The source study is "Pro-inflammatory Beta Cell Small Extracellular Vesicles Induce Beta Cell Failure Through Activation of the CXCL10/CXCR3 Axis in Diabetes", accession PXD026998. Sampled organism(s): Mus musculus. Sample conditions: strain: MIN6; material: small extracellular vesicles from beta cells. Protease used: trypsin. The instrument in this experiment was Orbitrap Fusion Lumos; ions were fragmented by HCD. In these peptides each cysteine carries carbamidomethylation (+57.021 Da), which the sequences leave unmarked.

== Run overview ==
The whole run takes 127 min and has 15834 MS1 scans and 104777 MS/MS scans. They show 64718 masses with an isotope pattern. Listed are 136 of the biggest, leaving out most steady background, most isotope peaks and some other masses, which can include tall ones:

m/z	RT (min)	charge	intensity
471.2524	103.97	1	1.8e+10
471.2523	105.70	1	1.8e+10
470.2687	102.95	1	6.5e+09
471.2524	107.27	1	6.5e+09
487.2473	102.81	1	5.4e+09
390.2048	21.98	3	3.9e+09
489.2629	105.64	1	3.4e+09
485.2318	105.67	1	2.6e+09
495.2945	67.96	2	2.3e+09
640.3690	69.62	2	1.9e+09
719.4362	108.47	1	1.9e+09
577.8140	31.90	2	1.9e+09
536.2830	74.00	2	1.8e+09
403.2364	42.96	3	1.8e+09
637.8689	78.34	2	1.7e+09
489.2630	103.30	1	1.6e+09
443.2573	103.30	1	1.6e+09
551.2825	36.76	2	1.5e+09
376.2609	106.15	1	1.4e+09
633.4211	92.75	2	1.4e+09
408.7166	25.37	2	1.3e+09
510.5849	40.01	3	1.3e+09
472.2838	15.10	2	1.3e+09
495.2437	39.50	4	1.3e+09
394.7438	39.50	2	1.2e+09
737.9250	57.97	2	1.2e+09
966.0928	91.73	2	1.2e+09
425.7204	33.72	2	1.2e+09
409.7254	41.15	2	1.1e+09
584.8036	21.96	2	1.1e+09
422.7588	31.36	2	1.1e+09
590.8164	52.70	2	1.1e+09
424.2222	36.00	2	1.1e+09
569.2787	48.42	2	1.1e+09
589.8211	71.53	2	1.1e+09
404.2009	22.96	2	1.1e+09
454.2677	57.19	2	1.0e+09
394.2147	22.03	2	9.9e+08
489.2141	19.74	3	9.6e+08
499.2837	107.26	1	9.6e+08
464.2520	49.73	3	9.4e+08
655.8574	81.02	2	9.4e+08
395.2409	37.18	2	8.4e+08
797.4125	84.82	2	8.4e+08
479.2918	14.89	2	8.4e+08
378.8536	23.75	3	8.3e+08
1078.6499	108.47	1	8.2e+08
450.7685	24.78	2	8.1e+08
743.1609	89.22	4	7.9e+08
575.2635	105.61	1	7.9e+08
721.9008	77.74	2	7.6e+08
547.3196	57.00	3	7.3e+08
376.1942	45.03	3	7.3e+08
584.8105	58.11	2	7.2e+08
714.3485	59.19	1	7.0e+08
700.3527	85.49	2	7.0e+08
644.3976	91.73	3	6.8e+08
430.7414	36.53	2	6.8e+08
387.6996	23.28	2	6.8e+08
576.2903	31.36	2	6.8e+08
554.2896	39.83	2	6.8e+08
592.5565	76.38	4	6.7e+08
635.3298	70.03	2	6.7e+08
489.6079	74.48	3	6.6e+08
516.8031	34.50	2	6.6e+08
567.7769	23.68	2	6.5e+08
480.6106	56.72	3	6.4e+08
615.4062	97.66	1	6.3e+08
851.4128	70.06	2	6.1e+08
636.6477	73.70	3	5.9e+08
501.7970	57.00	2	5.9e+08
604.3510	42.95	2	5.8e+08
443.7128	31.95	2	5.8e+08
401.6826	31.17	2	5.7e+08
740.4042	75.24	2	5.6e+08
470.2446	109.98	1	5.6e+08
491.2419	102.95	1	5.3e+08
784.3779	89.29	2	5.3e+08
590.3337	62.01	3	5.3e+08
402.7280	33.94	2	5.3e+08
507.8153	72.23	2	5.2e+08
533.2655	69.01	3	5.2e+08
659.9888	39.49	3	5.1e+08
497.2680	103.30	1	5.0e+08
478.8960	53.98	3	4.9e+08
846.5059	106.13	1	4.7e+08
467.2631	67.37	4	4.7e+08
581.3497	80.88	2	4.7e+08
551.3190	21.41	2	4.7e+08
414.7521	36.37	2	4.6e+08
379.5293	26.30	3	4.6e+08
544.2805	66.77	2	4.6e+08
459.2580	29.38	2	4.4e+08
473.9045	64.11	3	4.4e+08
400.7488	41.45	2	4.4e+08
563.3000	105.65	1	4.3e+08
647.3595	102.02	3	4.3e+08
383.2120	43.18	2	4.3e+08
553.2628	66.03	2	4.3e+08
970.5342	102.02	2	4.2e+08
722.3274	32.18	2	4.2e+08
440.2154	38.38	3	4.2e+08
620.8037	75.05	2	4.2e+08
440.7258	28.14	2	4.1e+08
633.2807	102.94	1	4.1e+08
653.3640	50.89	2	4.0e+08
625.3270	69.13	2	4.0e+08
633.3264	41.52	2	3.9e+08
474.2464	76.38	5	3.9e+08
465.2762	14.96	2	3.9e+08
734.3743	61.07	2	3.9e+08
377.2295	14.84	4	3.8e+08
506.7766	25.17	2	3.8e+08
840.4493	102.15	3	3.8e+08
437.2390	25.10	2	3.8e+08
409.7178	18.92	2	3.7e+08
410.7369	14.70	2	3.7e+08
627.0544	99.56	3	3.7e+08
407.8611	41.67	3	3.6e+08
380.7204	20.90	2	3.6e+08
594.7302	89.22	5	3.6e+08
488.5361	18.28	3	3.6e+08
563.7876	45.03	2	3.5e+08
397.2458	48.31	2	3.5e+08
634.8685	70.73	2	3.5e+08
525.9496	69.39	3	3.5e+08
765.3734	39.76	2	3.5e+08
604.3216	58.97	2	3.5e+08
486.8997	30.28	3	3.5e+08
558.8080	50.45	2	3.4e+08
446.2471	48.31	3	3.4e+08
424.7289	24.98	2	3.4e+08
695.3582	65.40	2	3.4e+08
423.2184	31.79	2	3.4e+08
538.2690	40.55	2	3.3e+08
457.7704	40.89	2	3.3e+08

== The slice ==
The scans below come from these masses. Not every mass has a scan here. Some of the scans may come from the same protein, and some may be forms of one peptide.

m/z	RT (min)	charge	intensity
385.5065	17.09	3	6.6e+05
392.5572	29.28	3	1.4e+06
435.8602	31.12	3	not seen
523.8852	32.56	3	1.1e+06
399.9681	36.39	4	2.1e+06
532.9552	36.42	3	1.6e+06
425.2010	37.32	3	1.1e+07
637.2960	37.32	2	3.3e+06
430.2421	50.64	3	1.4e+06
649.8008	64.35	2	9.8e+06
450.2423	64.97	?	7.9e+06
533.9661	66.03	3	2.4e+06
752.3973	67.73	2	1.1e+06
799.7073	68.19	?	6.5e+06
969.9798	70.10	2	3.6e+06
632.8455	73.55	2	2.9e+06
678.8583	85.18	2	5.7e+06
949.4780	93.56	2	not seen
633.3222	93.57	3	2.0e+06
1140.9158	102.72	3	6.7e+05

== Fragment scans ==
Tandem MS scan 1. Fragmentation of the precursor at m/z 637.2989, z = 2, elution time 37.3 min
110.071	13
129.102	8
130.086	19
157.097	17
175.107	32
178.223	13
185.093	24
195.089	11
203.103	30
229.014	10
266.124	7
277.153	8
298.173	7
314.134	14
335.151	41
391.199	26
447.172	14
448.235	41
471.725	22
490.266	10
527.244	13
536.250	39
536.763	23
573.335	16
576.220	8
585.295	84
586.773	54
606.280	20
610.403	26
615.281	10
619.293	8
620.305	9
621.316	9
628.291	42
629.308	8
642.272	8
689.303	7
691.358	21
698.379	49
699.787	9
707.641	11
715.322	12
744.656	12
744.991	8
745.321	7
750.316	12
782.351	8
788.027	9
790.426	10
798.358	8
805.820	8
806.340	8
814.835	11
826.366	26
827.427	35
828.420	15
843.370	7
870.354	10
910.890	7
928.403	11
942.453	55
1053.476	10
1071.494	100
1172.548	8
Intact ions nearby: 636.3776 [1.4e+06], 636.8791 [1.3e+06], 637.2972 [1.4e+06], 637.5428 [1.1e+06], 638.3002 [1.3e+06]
Rank 1: TTEDELHICR - 0.99
Source protein: Low-density lipoprotein receptor (Ldlr, P35951)
Annotated peaks:
mz,ion
110.071,imm(H)
175.107,a2
185.093,b2-H2O
203.103,b2
314.134,b3-H2O
335.151,y2
447.172,b4
448.235,y3
471.725,y7^2+
527.244,y8-H2O^2+
536.250,y8^2+
576.220,b5
585.295,y4
586.773,y9^2+
628.291,prec-H2O^2+
689.303,b6
698.379,y5
826.366,b7
827.427,y6
942.453,y7
1053.476,y8-H2O
1071.494,y8
1172.548,y9

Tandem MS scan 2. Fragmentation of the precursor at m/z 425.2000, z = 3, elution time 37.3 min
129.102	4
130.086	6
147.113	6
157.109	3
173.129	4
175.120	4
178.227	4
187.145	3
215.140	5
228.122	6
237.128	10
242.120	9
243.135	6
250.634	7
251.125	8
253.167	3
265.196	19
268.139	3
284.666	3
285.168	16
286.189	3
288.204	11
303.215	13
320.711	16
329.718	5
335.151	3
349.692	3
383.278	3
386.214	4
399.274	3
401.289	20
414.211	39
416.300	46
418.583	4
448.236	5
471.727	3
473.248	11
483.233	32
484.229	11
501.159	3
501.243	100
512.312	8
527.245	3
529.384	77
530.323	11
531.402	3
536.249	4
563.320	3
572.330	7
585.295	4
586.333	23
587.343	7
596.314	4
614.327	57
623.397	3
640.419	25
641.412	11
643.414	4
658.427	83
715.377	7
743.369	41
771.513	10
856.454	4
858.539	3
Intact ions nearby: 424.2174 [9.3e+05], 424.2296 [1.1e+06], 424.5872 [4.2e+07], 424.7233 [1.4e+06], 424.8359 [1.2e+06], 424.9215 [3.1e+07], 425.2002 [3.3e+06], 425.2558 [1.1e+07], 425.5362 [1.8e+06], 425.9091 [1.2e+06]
Same neutral mass as scan 1, in a different charge state and at about the same time. Recurring here: that scan's y2, y3, y4, y7^2+ and y8^2+.
Rank 1: TTEDELHICR - 0.90
Source protein: Low-density lipoprotein receptor (Ldlr, P35951)
Annotated peaks:
mz,ion
157.109,y1-H2O
175.120,y1
335.151,y2
349.692,y5^2+
414.211,y6^2+
448.236,y3
471.727,y7^2+
527.245,y8-H2O^2+
536.249,y8^2+
585.295,y4
Likely interfering peptide: RQESLELIRK, 3+, precursor 424.59. Ions: y1 147.113, b2 285.168, y2 303.215, y3 416.300, b4 501.243, y4 529.384, b5 614.327, y5 658.427, b6 743.369, y6 771.513, b7 856.454, y7 858.539

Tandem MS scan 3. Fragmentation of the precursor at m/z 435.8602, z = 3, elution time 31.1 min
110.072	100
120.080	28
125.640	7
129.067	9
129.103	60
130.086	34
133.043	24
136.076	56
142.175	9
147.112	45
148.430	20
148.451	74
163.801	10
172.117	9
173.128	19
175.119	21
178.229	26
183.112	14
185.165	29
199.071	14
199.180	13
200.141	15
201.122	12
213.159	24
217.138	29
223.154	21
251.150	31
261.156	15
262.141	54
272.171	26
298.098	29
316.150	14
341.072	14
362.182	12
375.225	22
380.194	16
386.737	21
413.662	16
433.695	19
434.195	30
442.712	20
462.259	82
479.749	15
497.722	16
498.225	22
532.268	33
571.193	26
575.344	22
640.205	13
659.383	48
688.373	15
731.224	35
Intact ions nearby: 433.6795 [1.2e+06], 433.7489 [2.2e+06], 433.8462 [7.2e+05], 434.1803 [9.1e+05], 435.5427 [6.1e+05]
Rank 1: CHSGECISLDK - 0.99
Source protein: Low-density lipoprotein receptor (Ldlr, P35951)
Annotated peaks:
mz,ion
110.072,imm(H)
129.103,y1-H2O
130.086,y1-NH3
133.043,a1
147.112,y1
262.141,y2
298.098,b2
316.150,internal SLD
375.225,y3
462.259,y4
571.193,b5
575.344,y5
731.224,b6

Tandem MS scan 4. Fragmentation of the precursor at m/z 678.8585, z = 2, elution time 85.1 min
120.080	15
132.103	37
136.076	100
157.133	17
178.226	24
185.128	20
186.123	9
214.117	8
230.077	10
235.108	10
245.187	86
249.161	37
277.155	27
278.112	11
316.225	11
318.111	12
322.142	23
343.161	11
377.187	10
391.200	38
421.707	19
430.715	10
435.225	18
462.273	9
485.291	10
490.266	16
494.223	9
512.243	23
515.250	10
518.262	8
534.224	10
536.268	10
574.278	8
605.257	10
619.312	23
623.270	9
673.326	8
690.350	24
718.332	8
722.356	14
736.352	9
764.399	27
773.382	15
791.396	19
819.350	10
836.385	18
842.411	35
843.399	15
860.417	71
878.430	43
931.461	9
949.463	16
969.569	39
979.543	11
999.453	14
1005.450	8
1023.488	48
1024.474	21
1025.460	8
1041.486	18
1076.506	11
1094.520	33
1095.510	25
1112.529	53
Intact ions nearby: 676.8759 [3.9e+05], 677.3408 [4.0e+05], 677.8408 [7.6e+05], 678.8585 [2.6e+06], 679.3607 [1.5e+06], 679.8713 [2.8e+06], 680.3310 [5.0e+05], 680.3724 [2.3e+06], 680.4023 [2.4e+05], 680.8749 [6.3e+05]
Rank 1: LYNVEATSYALL - 0.99
Annotated peaks:
mz,ion
132.103,y1
136.076,imm(Y)
157.133,internal AL-CO
185.128,internal AL
235.108,internal YA
245.187,y2
249.161,a2
277.155,b2
278.112,internal YN
316.225,y3
322.142,internal SYA
343.161,internal NVE
391.200,b3
435.225,internal SYAL
462.273,a4
490.266,b4
619.312,b5
673.326,b6-NH3
690.350,b6
773.382,b7-H2O
791.396,b7
860.417,b8-H2O
878.430,b8
1023.488,b9-H2O
1024.474,b9-NH3
1041.486,b9
1094.520,b10-H2O
1095.510,b10-NH3
1112.529,b10

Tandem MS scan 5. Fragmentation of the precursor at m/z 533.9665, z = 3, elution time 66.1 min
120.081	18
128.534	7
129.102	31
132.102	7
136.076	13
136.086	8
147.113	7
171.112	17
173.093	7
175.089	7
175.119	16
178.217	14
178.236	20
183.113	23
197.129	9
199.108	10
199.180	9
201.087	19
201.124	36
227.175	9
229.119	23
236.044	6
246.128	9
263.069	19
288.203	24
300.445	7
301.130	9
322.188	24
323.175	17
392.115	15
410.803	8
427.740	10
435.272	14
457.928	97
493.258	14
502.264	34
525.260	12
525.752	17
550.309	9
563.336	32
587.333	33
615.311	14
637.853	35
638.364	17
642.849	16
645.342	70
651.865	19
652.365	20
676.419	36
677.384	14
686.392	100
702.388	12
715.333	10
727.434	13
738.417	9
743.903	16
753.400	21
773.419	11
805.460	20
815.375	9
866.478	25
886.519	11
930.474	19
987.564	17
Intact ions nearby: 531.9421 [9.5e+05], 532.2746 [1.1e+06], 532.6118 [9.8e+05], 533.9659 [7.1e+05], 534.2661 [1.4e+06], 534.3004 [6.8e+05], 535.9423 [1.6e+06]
Rank 1: LDPTSVTLKPMEIR - 0.99
Source protein: Lysosomal alpha-mannosidase (Man2b1, O09159)
Annotated peaks:
mz,ion
175.119,y1
201.124,a2
229.119,b2
288.203,y2
323.175,y5^2+
457.928,y12^3+
587.333,y10^2+
637.853,y11^2+
645.342,y5
677.384,y12-H2O^2+
686.392,y12^2+
743.903,y13^2+
773.419,y6
886.519,y7
987.564,y8
Likely interfering peptide: M[Oxidation]DELQLFR, 2+, precursor 534.27. Ions: b2 263.069, y2 322.188, b3 392.115, y3 435.272, y5 676.419, y6 805.460

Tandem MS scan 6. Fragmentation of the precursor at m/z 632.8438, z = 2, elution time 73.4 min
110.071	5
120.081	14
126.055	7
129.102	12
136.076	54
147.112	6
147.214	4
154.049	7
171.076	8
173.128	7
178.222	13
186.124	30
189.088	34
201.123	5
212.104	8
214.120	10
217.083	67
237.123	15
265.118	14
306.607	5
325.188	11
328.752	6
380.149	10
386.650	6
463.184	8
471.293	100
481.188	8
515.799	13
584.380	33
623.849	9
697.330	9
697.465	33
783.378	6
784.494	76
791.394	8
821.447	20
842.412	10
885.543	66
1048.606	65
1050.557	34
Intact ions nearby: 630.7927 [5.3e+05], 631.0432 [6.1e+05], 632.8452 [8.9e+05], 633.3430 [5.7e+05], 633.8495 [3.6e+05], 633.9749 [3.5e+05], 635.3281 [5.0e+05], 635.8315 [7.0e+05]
Rank 1: SEYTSLLPNLK - 0.90; SEYTSLIPNLK - 0.10
The I/L forms fit the peaks equally well.
Source protein: Low-density lipoprotein receptor (Ldlr, P35951)
Annotated peaks for the leading candidate:
mz,ion
129.102,y1-H2O
136.076,imm(Y)
147.112,y1
173.128,internal SL-CO
189.088,a2
201.123,internal SL
212.104,internal PN
217.083,b2
237.123,internal YT-CO
265.118,internal YT
325.188,internal LPN
380.149,b3
463.184,b4-H2O
471.293,y4
481.188,b4
515.799,y9-H2O^2+
584.380,y5
697.465,y6
784.494,y7
885.543,y8
1048.606,y9

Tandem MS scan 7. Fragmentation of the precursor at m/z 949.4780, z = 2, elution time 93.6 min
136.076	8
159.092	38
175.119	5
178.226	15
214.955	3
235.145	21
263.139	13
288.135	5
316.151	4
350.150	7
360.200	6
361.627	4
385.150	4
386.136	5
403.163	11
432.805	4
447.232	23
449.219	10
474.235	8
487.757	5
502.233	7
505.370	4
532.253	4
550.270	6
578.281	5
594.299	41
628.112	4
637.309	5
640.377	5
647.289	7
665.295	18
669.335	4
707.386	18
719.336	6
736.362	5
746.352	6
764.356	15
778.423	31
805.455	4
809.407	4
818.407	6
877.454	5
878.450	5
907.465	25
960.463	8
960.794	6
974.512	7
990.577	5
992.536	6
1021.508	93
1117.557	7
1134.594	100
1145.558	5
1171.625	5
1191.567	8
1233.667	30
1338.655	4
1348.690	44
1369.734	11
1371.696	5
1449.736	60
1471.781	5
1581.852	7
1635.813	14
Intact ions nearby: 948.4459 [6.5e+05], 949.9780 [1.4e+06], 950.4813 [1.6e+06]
Rank 1: VYWTDVINEAIFSANR - 0.99
Source protein: Low-density lipoprotein receptor (Ldlr, P35951)
Annotated peaks:
mz,ion
136.076,imm(Y)
159.092,imm(W)
175.119,y1
235.145,a2
263.139,b2
288.135,internal WT
316.151,internal TDV
350.150,internal YW
360.200,y3
385.150,internal WTD-H2O
403.163,internal WTD
447.232,y4
449.219,b3
502.233,internal WTDV
532.253,b4-H2O
550.270,b4
594.299,y5
647.289,b5-H2O
665.295,b5
707.386,y6
746.352,b6-H2O
764.356,b6
778.423,y7
809.407,y14-H2O^2+
818.407,y14^2+
877.454,b7
878.450,b7 isotope
907.465,y8
1021.508,y9
1117.557,y10-NH3
1134.594,y10
1191.567,b10
1233.667,y11
1348.690,y12
1449.736,y13
1635.813,y14

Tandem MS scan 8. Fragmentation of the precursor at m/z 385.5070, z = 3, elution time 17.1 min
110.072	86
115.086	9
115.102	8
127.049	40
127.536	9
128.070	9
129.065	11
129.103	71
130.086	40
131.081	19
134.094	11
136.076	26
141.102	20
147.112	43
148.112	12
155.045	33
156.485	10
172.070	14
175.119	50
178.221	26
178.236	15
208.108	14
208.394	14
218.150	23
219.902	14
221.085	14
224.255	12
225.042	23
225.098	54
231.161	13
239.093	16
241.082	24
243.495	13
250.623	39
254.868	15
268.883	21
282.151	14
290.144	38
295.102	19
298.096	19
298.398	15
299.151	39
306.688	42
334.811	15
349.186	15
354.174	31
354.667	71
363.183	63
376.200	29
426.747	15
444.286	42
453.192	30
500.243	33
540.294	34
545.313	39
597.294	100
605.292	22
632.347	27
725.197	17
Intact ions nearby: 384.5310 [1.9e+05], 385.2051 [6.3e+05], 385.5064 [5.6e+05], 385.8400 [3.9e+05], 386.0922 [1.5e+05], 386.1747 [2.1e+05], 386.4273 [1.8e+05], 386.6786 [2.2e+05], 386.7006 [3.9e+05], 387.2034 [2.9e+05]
Rank 1: GNEEQPHGMR - 0.98
Source protein: Low-density lipoprotein receptor (Ldlr, P35951)
Annotated peaks:
mz,ion
110.072,imm(H)
155.045,b2-NH3
172.070,b2
175.119,y1
250.623,y4^2+
299.151,y5^2+
354.667,y6-NH3^2+
363.183,y3
500.243,y4
597.294,y5

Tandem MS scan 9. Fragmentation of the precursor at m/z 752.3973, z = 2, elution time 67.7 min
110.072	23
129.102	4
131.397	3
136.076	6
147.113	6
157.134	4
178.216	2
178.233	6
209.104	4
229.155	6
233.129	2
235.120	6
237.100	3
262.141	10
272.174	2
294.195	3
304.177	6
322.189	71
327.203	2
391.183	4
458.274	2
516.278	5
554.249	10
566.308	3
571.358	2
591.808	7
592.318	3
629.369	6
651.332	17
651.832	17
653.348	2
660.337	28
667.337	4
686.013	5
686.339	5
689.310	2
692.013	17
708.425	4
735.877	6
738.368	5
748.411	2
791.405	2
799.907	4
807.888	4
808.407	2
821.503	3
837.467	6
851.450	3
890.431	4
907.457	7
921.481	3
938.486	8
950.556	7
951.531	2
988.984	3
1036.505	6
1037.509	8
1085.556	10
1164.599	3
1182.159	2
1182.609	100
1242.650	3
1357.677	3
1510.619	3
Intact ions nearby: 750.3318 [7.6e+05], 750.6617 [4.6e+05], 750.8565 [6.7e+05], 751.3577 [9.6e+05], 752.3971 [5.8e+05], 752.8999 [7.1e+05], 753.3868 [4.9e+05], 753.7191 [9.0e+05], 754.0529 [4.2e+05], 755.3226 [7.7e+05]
Rank 1: LAHPFSLAIYEDK - 0.99
Source protein: Low-density lipoprotein receptor (Ldlr, P35951)
Annotated peaks:
mz,ion
110.072,imm(H)
129.102,y1-H2O
136.076,imm(Y)
147.113,y1
157.134,a2
209.104,internal AH
235.120,internal HP
262.141,y2
294.195,a3
304.177,b3-H2O
322.189,b3
391.183,y3
554.249,y4
566.308,b5
591.808,y10^2+
629.369,internal PFSLAI
651.332,y11-H2O^2+
651.832,y11-NH3^2+
653.348,b6
660.337,y11^2+
667.337,y5
738.368,y6
748.411,b7-H2O
837.467,b8
851.450,y7
938.486,y8
950.556,b9
1085.556,y9
1164.599,y10-H2O
1182.609,y10
1242.650,b11
1357.677,b12

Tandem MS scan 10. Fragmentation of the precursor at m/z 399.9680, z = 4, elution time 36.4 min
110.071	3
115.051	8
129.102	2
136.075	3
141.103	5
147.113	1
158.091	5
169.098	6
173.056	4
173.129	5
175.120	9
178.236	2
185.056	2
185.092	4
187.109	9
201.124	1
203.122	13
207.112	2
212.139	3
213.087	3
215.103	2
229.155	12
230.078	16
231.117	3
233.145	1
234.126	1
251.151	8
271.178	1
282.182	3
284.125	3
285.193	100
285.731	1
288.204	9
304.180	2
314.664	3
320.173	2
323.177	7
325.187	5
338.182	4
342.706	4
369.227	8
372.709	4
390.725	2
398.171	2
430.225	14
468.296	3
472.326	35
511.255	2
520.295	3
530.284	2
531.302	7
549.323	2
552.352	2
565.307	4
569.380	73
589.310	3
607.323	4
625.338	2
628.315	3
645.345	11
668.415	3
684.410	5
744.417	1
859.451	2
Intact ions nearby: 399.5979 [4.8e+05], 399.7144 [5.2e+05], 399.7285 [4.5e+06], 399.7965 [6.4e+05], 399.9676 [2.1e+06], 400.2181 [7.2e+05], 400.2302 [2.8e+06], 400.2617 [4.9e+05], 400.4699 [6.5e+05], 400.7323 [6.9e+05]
Rank 1: LHSISSIDVNGGNRK - 0.99
Source protein: Low-density lipoprotein receptor (Ldlr, P35951)
Annotated peaks:
mz,ion
110.071,imm(H)
129.102,y1-H2O
147.113,y1
233.145,b2-H2O
251.151,b2
314.664,y6-NH3^2+
320.173,b3-H2O
323.177,y6^2+
338.182,b3
372.709,y7^2+
430.225,y8^2+
520.295,b5-H2O
530.284,y10^2+
531.302,y5
607.323,b6-H2O
625.338,b6
628.315,y6-NH3
645.345,y6
744.417,y7
859.451,y8

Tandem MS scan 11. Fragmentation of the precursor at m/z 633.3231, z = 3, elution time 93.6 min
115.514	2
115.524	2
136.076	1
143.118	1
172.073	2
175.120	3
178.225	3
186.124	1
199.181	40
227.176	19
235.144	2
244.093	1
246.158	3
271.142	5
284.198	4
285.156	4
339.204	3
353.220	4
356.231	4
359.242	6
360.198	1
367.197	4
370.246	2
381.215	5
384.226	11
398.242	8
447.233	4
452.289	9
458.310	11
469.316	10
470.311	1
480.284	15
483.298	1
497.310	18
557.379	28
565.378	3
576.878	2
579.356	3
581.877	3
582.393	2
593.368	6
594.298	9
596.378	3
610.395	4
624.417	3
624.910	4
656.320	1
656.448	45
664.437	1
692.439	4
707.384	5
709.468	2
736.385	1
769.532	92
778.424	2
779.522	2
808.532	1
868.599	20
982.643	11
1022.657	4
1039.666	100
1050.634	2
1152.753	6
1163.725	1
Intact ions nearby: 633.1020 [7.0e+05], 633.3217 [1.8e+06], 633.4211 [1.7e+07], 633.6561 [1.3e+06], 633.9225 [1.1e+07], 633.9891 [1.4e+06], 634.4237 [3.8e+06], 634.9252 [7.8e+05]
Same neutral mass as scan 7, in a different charge state and at about the same time. Recurring here: scan 7's y1, y3, y4, y5, y6 and y7.
Rank 1: VYWTDVINEAIFSANR - 0.90
Source protein: Low-density lipoprotein receptor (Ldlr, P35951)
Annotated peaks:
mz,ion
136.076,imm(Y)
175.120,y1
235.144,a2
360.198,y3
447.233,y4
594.298,y5
707.384,y6
778.424,y7
Likely interfering peptide: LLGNVLVVVLAR, 2+, precursor 633.42. Ions: b2 227.176, y2 246.158, b3 284.198, y3 359.242, b4 398.242, y4 458.310, b5 497.310, y5 557.379, b6 610.395, y6 656.448, y7 769.532, b8 808.532, y8 868.599, y9 982.643, y10 1039.666, y11 1152.753

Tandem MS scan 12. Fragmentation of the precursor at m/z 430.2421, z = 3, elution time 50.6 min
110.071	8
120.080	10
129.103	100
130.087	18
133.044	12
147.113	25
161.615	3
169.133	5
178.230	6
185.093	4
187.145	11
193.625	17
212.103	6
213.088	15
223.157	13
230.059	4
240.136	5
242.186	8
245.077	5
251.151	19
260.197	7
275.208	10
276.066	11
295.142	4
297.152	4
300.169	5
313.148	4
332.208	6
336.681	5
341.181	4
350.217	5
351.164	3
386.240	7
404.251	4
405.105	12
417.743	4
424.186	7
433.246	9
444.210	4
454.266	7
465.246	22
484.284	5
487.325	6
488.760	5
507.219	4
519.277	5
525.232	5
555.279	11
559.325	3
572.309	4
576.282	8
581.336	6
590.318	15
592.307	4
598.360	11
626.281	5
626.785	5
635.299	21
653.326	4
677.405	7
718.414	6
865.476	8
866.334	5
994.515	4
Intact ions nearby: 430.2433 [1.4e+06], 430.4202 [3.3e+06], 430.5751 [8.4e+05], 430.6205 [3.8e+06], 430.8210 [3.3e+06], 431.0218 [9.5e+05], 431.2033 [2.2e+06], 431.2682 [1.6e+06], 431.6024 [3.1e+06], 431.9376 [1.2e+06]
Rank 1: KKEEGILSQEK - 0.75
Source protein: Predicted gene 9602 (Gm9602, L7N276), if the peptide is right
Annotated peaks:
mz,ion
129.103,b2^2+
130.087,y1-NH3
147.113,y1
193.625,b3^2+
386.240,b3
444.210,internal KEEG
555.279,b5-NH3
572.309,b5

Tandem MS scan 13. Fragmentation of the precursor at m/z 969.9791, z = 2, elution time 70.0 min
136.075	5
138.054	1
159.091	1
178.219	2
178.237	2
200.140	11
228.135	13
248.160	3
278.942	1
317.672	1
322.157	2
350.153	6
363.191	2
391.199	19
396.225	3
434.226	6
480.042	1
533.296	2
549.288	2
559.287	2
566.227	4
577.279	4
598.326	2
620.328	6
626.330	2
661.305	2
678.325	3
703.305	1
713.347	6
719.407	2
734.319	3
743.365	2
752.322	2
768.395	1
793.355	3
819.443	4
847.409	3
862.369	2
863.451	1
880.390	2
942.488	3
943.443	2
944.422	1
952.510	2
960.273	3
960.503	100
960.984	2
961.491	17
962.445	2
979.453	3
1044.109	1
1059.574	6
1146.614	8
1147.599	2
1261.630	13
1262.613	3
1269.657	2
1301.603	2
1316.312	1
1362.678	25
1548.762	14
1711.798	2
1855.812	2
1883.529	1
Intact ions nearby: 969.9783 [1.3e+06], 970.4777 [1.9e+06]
Rank 1: NIYWTDSVPGSVSVADTK - 0.99
Source protein: Low-density lipoprotein receptor (Ldlr, P35951)
Annotated peaks:
mz,ion
136.075,imm(Y)
159.091,imm(W)
200.140,a2
228.135,b2
248.160,y2
322.157,internal YW-CO
350.153,internal YW
363.191,y3
391.199,b3
434.226,y4
533.296,y5
549.288,a4
566.227,internal YWTD
577.279,b4
620.328,y6
661.305,b5-NH3
678.325,b5
793.355,b6
847.409,y16-H2O^2+
862.369,b7-H2O
863.451,y9
880.390,b7
942.488,y10-H2O
960.503,y10
960.984,prec-H2O^2+
979.453,b8
1059.574,y11
1146.614,y12
1261.630,y13
1301.603,b12-H2O
1362.678,y14
1548.762,y15

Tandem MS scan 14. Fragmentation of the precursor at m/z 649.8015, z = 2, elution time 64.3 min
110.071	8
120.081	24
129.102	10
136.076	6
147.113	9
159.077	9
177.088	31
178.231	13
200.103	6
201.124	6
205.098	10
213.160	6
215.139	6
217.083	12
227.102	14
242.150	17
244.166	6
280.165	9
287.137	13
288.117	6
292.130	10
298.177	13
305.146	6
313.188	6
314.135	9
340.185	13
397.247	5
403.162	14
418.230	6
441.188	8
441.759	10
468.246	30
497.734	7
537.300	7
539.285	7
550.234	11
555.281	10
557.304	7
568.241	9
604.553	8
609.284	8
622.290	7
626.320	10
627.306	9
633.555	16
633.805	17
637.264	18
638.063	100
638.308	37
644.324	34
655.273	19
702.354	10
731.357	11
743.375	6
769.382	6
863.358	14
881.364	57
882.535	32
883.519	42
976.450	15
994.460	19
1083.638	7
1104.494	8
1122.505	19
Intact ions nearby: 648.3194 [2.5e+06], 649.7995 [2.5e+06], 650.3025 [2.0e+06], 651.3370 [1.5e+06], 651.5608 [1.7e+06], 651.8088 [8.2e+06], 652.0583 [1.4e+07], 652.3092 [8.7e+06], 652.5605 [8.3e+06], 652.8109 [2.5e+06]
Rank 1: FGSEFSPELQAS - 0.99
Annotated peaks:
mz,ion
120.081,imm(F)
159.077,y2-H2O
177.088,y2
200.103,internal QA
205.098,b2
217.083,internal SE
227.102,internal PE
242.150,internal LQ
287.137,y3-H2O
288.117,y3-NH3
292.130,b3
305.146,y3
313.188,internal LQA
314.135,internal SPE
340.185,internal PEL
403.162,b4-H2O
418.230,y4
468.246,internal PELQ
539.285,internal PELQA
550.234,b5-H2O
568.241,b5
626.320,y6-H2O
627.306,y6-NH3
637.264,b6-H2O
644.324,y6
655.273,b6
731.357,y7
863.358,b8-H2O
881.364,b8
976.450,b9-H2O
994.460,b9
1104.494,b10-H2O
1122.505,b10

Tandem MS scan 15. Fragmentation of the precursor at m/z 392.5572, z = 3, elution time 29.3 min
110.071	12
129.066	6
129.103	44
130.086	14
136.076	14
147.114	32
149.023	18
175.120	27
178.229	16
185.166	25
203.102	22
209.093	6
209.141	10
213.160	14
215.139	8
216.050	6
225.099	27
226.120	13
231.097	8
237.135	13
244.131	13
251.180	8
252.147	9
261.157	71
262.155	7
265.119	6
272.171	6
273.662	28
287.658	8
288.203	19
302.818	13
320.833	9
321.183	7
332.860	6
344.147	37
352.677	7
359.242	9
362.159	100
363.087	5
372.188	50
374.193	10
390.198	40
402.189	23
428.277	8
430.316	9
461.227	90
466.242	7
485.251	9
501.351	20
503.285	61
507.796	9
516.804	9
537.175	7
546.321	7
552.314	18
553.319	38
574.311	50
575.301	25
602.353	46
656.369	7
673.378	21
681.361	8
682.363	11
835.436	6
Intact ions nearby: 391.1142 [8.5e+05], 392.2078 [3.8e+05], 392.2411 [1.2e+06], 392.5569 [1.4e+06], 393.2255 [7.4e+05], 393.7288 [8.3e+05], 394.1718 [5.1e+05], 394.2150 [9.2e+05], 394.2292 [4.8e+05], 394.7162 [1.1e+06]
Rank 1: SHHVLVIENK - 0.99
Source protein: Lysosomal alpha-mannosidase (Man2b1, O09159)
Annotated peaks:
mz,ion
110.071,imm(H)
129.103,y1-H2O
130.086,y1-NH3
147.114,y1
185.166,internal VL-CO
209.141,internal HV-CO
213.160,internal VL
225.099,b2
237.135,internal HV
244.131,y2-NH3
252.147,y4^2+
261.157,y2
287.658,b5^2+
344.147,b3-H2O
362.159,b3
372.188,y3-H2O
374.193,internal HHV
390.198,y3
461.227,b4
503.285,y4
546.321,a5
574.311,b5
602.353,y5
673.378,b6

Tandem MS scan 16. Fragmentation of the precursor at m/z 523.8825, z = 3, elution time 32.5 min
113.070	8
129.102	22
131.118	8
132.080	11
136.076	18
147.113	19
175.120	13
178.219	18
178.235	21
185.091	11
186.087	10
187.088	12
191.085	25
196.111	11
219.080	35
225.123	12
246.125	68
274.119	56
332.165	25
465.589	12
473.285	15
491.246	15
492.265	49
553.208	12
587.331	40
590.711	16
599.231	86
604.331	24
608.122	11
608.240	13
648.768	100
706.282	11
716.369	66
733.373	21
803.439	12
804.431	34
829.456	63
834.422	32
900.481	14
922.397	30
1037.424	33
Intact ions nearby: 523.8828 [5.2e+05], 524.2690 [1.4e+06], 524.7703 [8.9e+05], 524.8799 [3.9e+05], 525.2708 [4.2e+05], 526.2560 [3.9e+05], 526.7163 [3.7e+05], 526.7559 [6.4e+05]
Rank 1: SWVCDGEADCKDK - 0.90
Source protein: Low-density lipoprotein receptor (Ldlr, P35951)
Annotated peaks:
mz,ion
129.102,y1-H2O
147.113,y1
246.125,a2
274.119,b2
590.711,y10-NH3^2+
599.231,y10^2+
648.768,y11^2+
922.397,y8
1037.424,y9
Likely interfering peptide: M[Oxidation]ALENGGLAR, 2+, precursor 524.27. Ions: y1 175.120, b2 219.080, b3 332.165, y5 473.285, y6 587.331, y7 716.369, y8 829.456

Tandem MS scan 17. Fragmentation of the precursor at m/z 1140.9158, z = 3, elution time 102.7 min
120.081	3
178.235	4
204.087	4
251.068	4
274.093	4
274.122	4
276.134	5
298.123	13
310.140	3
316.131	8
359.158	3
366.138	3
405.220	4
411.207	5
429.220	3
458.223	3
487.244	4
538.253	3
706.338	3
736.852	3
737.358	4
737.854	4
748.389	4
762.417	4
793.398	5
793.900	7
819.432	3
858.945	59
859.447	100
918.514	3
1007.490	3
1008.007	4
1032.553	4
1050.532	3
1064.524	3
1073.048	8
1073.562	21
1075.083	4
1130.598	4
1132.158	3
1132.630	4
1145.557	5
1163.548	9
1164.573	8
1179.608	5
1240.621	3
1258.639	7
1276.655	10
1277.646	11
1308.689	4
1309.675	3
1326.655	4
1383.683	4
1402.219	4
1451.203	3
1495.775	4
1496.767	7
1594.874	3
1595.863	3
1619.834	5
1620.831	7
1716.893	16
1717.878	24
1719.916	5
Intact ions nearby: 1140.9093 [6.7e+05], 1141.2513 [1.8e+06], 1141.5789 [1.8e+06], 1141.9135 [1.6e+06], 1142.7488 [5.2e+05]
Rank 1: GTEAVGSTFLEAIPMSLPPDVEFNRPFLCIL - 0.90
Annotated peaks:
mz,ion
120.081,imm(F)
298.123,internal PMS-H2O
310.140,internal PPD
316.131,internal PMS
359.158,b4
405.220,y3
429.220,internal IPMS
458.223,b5
538.253,internal PPDVE
762.417,y6
858.945,y14^2+
859.447,y14^2+ isotope
918.514,y7
1032.553,y8
1064.524,y18-NH3^2+
1073.048,y18^2+
1145.557,b12-H2O
1163.548,b12
1258.639,b13-H2O
1276.655,b13
1277.646,y22-NH3^2+
1308.689,y10
1619.834,y13
1620.831,y13 isotope
1716.893,y14

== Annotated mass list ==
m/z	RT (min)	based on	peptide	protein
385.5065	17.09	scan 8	GNEEQPHGMR	Ldlr
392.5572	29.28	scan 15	SHHVLVIENK	Man2b1
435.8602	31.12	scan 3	CHSGECISLDK	Ldlr
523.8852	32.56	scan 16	SWVCDGEADCKDK	Ldlr
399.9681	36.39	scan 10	LHSISSIDVNGGNRK	Ldlr
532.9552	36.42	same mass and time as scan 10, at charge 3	LHSISSIDVNGGNRK	Ldlr
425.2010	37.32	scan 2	TTEDELHICR	Ldlr
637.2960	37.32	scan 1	TTEDELHICR	Ldlr
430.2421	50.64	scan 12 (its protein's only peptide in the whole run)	KKEEGILSQEK (uncertain)	Predicted gene 9602 (L7N276), if the peptide is right (rests on one peptide)
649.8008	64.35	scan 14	FGSEFSPELQAS	-
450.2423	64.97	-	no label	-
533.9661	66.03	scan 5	LDPTSVTLKPMEIR	Man2b1
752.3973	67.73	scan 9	LAHPFSLAIYEDK	Ldlr
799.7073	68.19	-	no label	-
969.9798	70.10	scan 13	NIYWTDSVPGSVSVADTK	Ldlr
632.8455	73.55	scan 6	SEYTSLLPNLK	Ldlr
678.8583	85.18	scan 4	LYNVEATSYALL	-
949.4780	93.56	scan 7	VYWTDVINEAIFSANR	Ldlr
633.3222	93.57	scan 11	VYWTDVINEAIFSANR	Ldlr
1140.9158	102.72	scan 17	GTEAVGSTFLEAIPMSLPPDVEFNRPFLCIL	-

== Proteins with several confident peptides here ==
- Scans 1, 2, 3, 6, 7, 8, 9, 10, 11, 13 and 16: 9 peptides of Low-density lipoprotein receptor (Ldlr, P35951). These scans cover residues 214-226, 285-295, 418-428, 487-504, 582-596, 605-633, 781-790 and 833-842 of its 862 residues.
- Scans 5 and 15: 2 peptides of Lysosomal alpha-mannosidase (Man2b1, O09159). These scans cover residues 602-611 and 986-999 of its 1013 residues.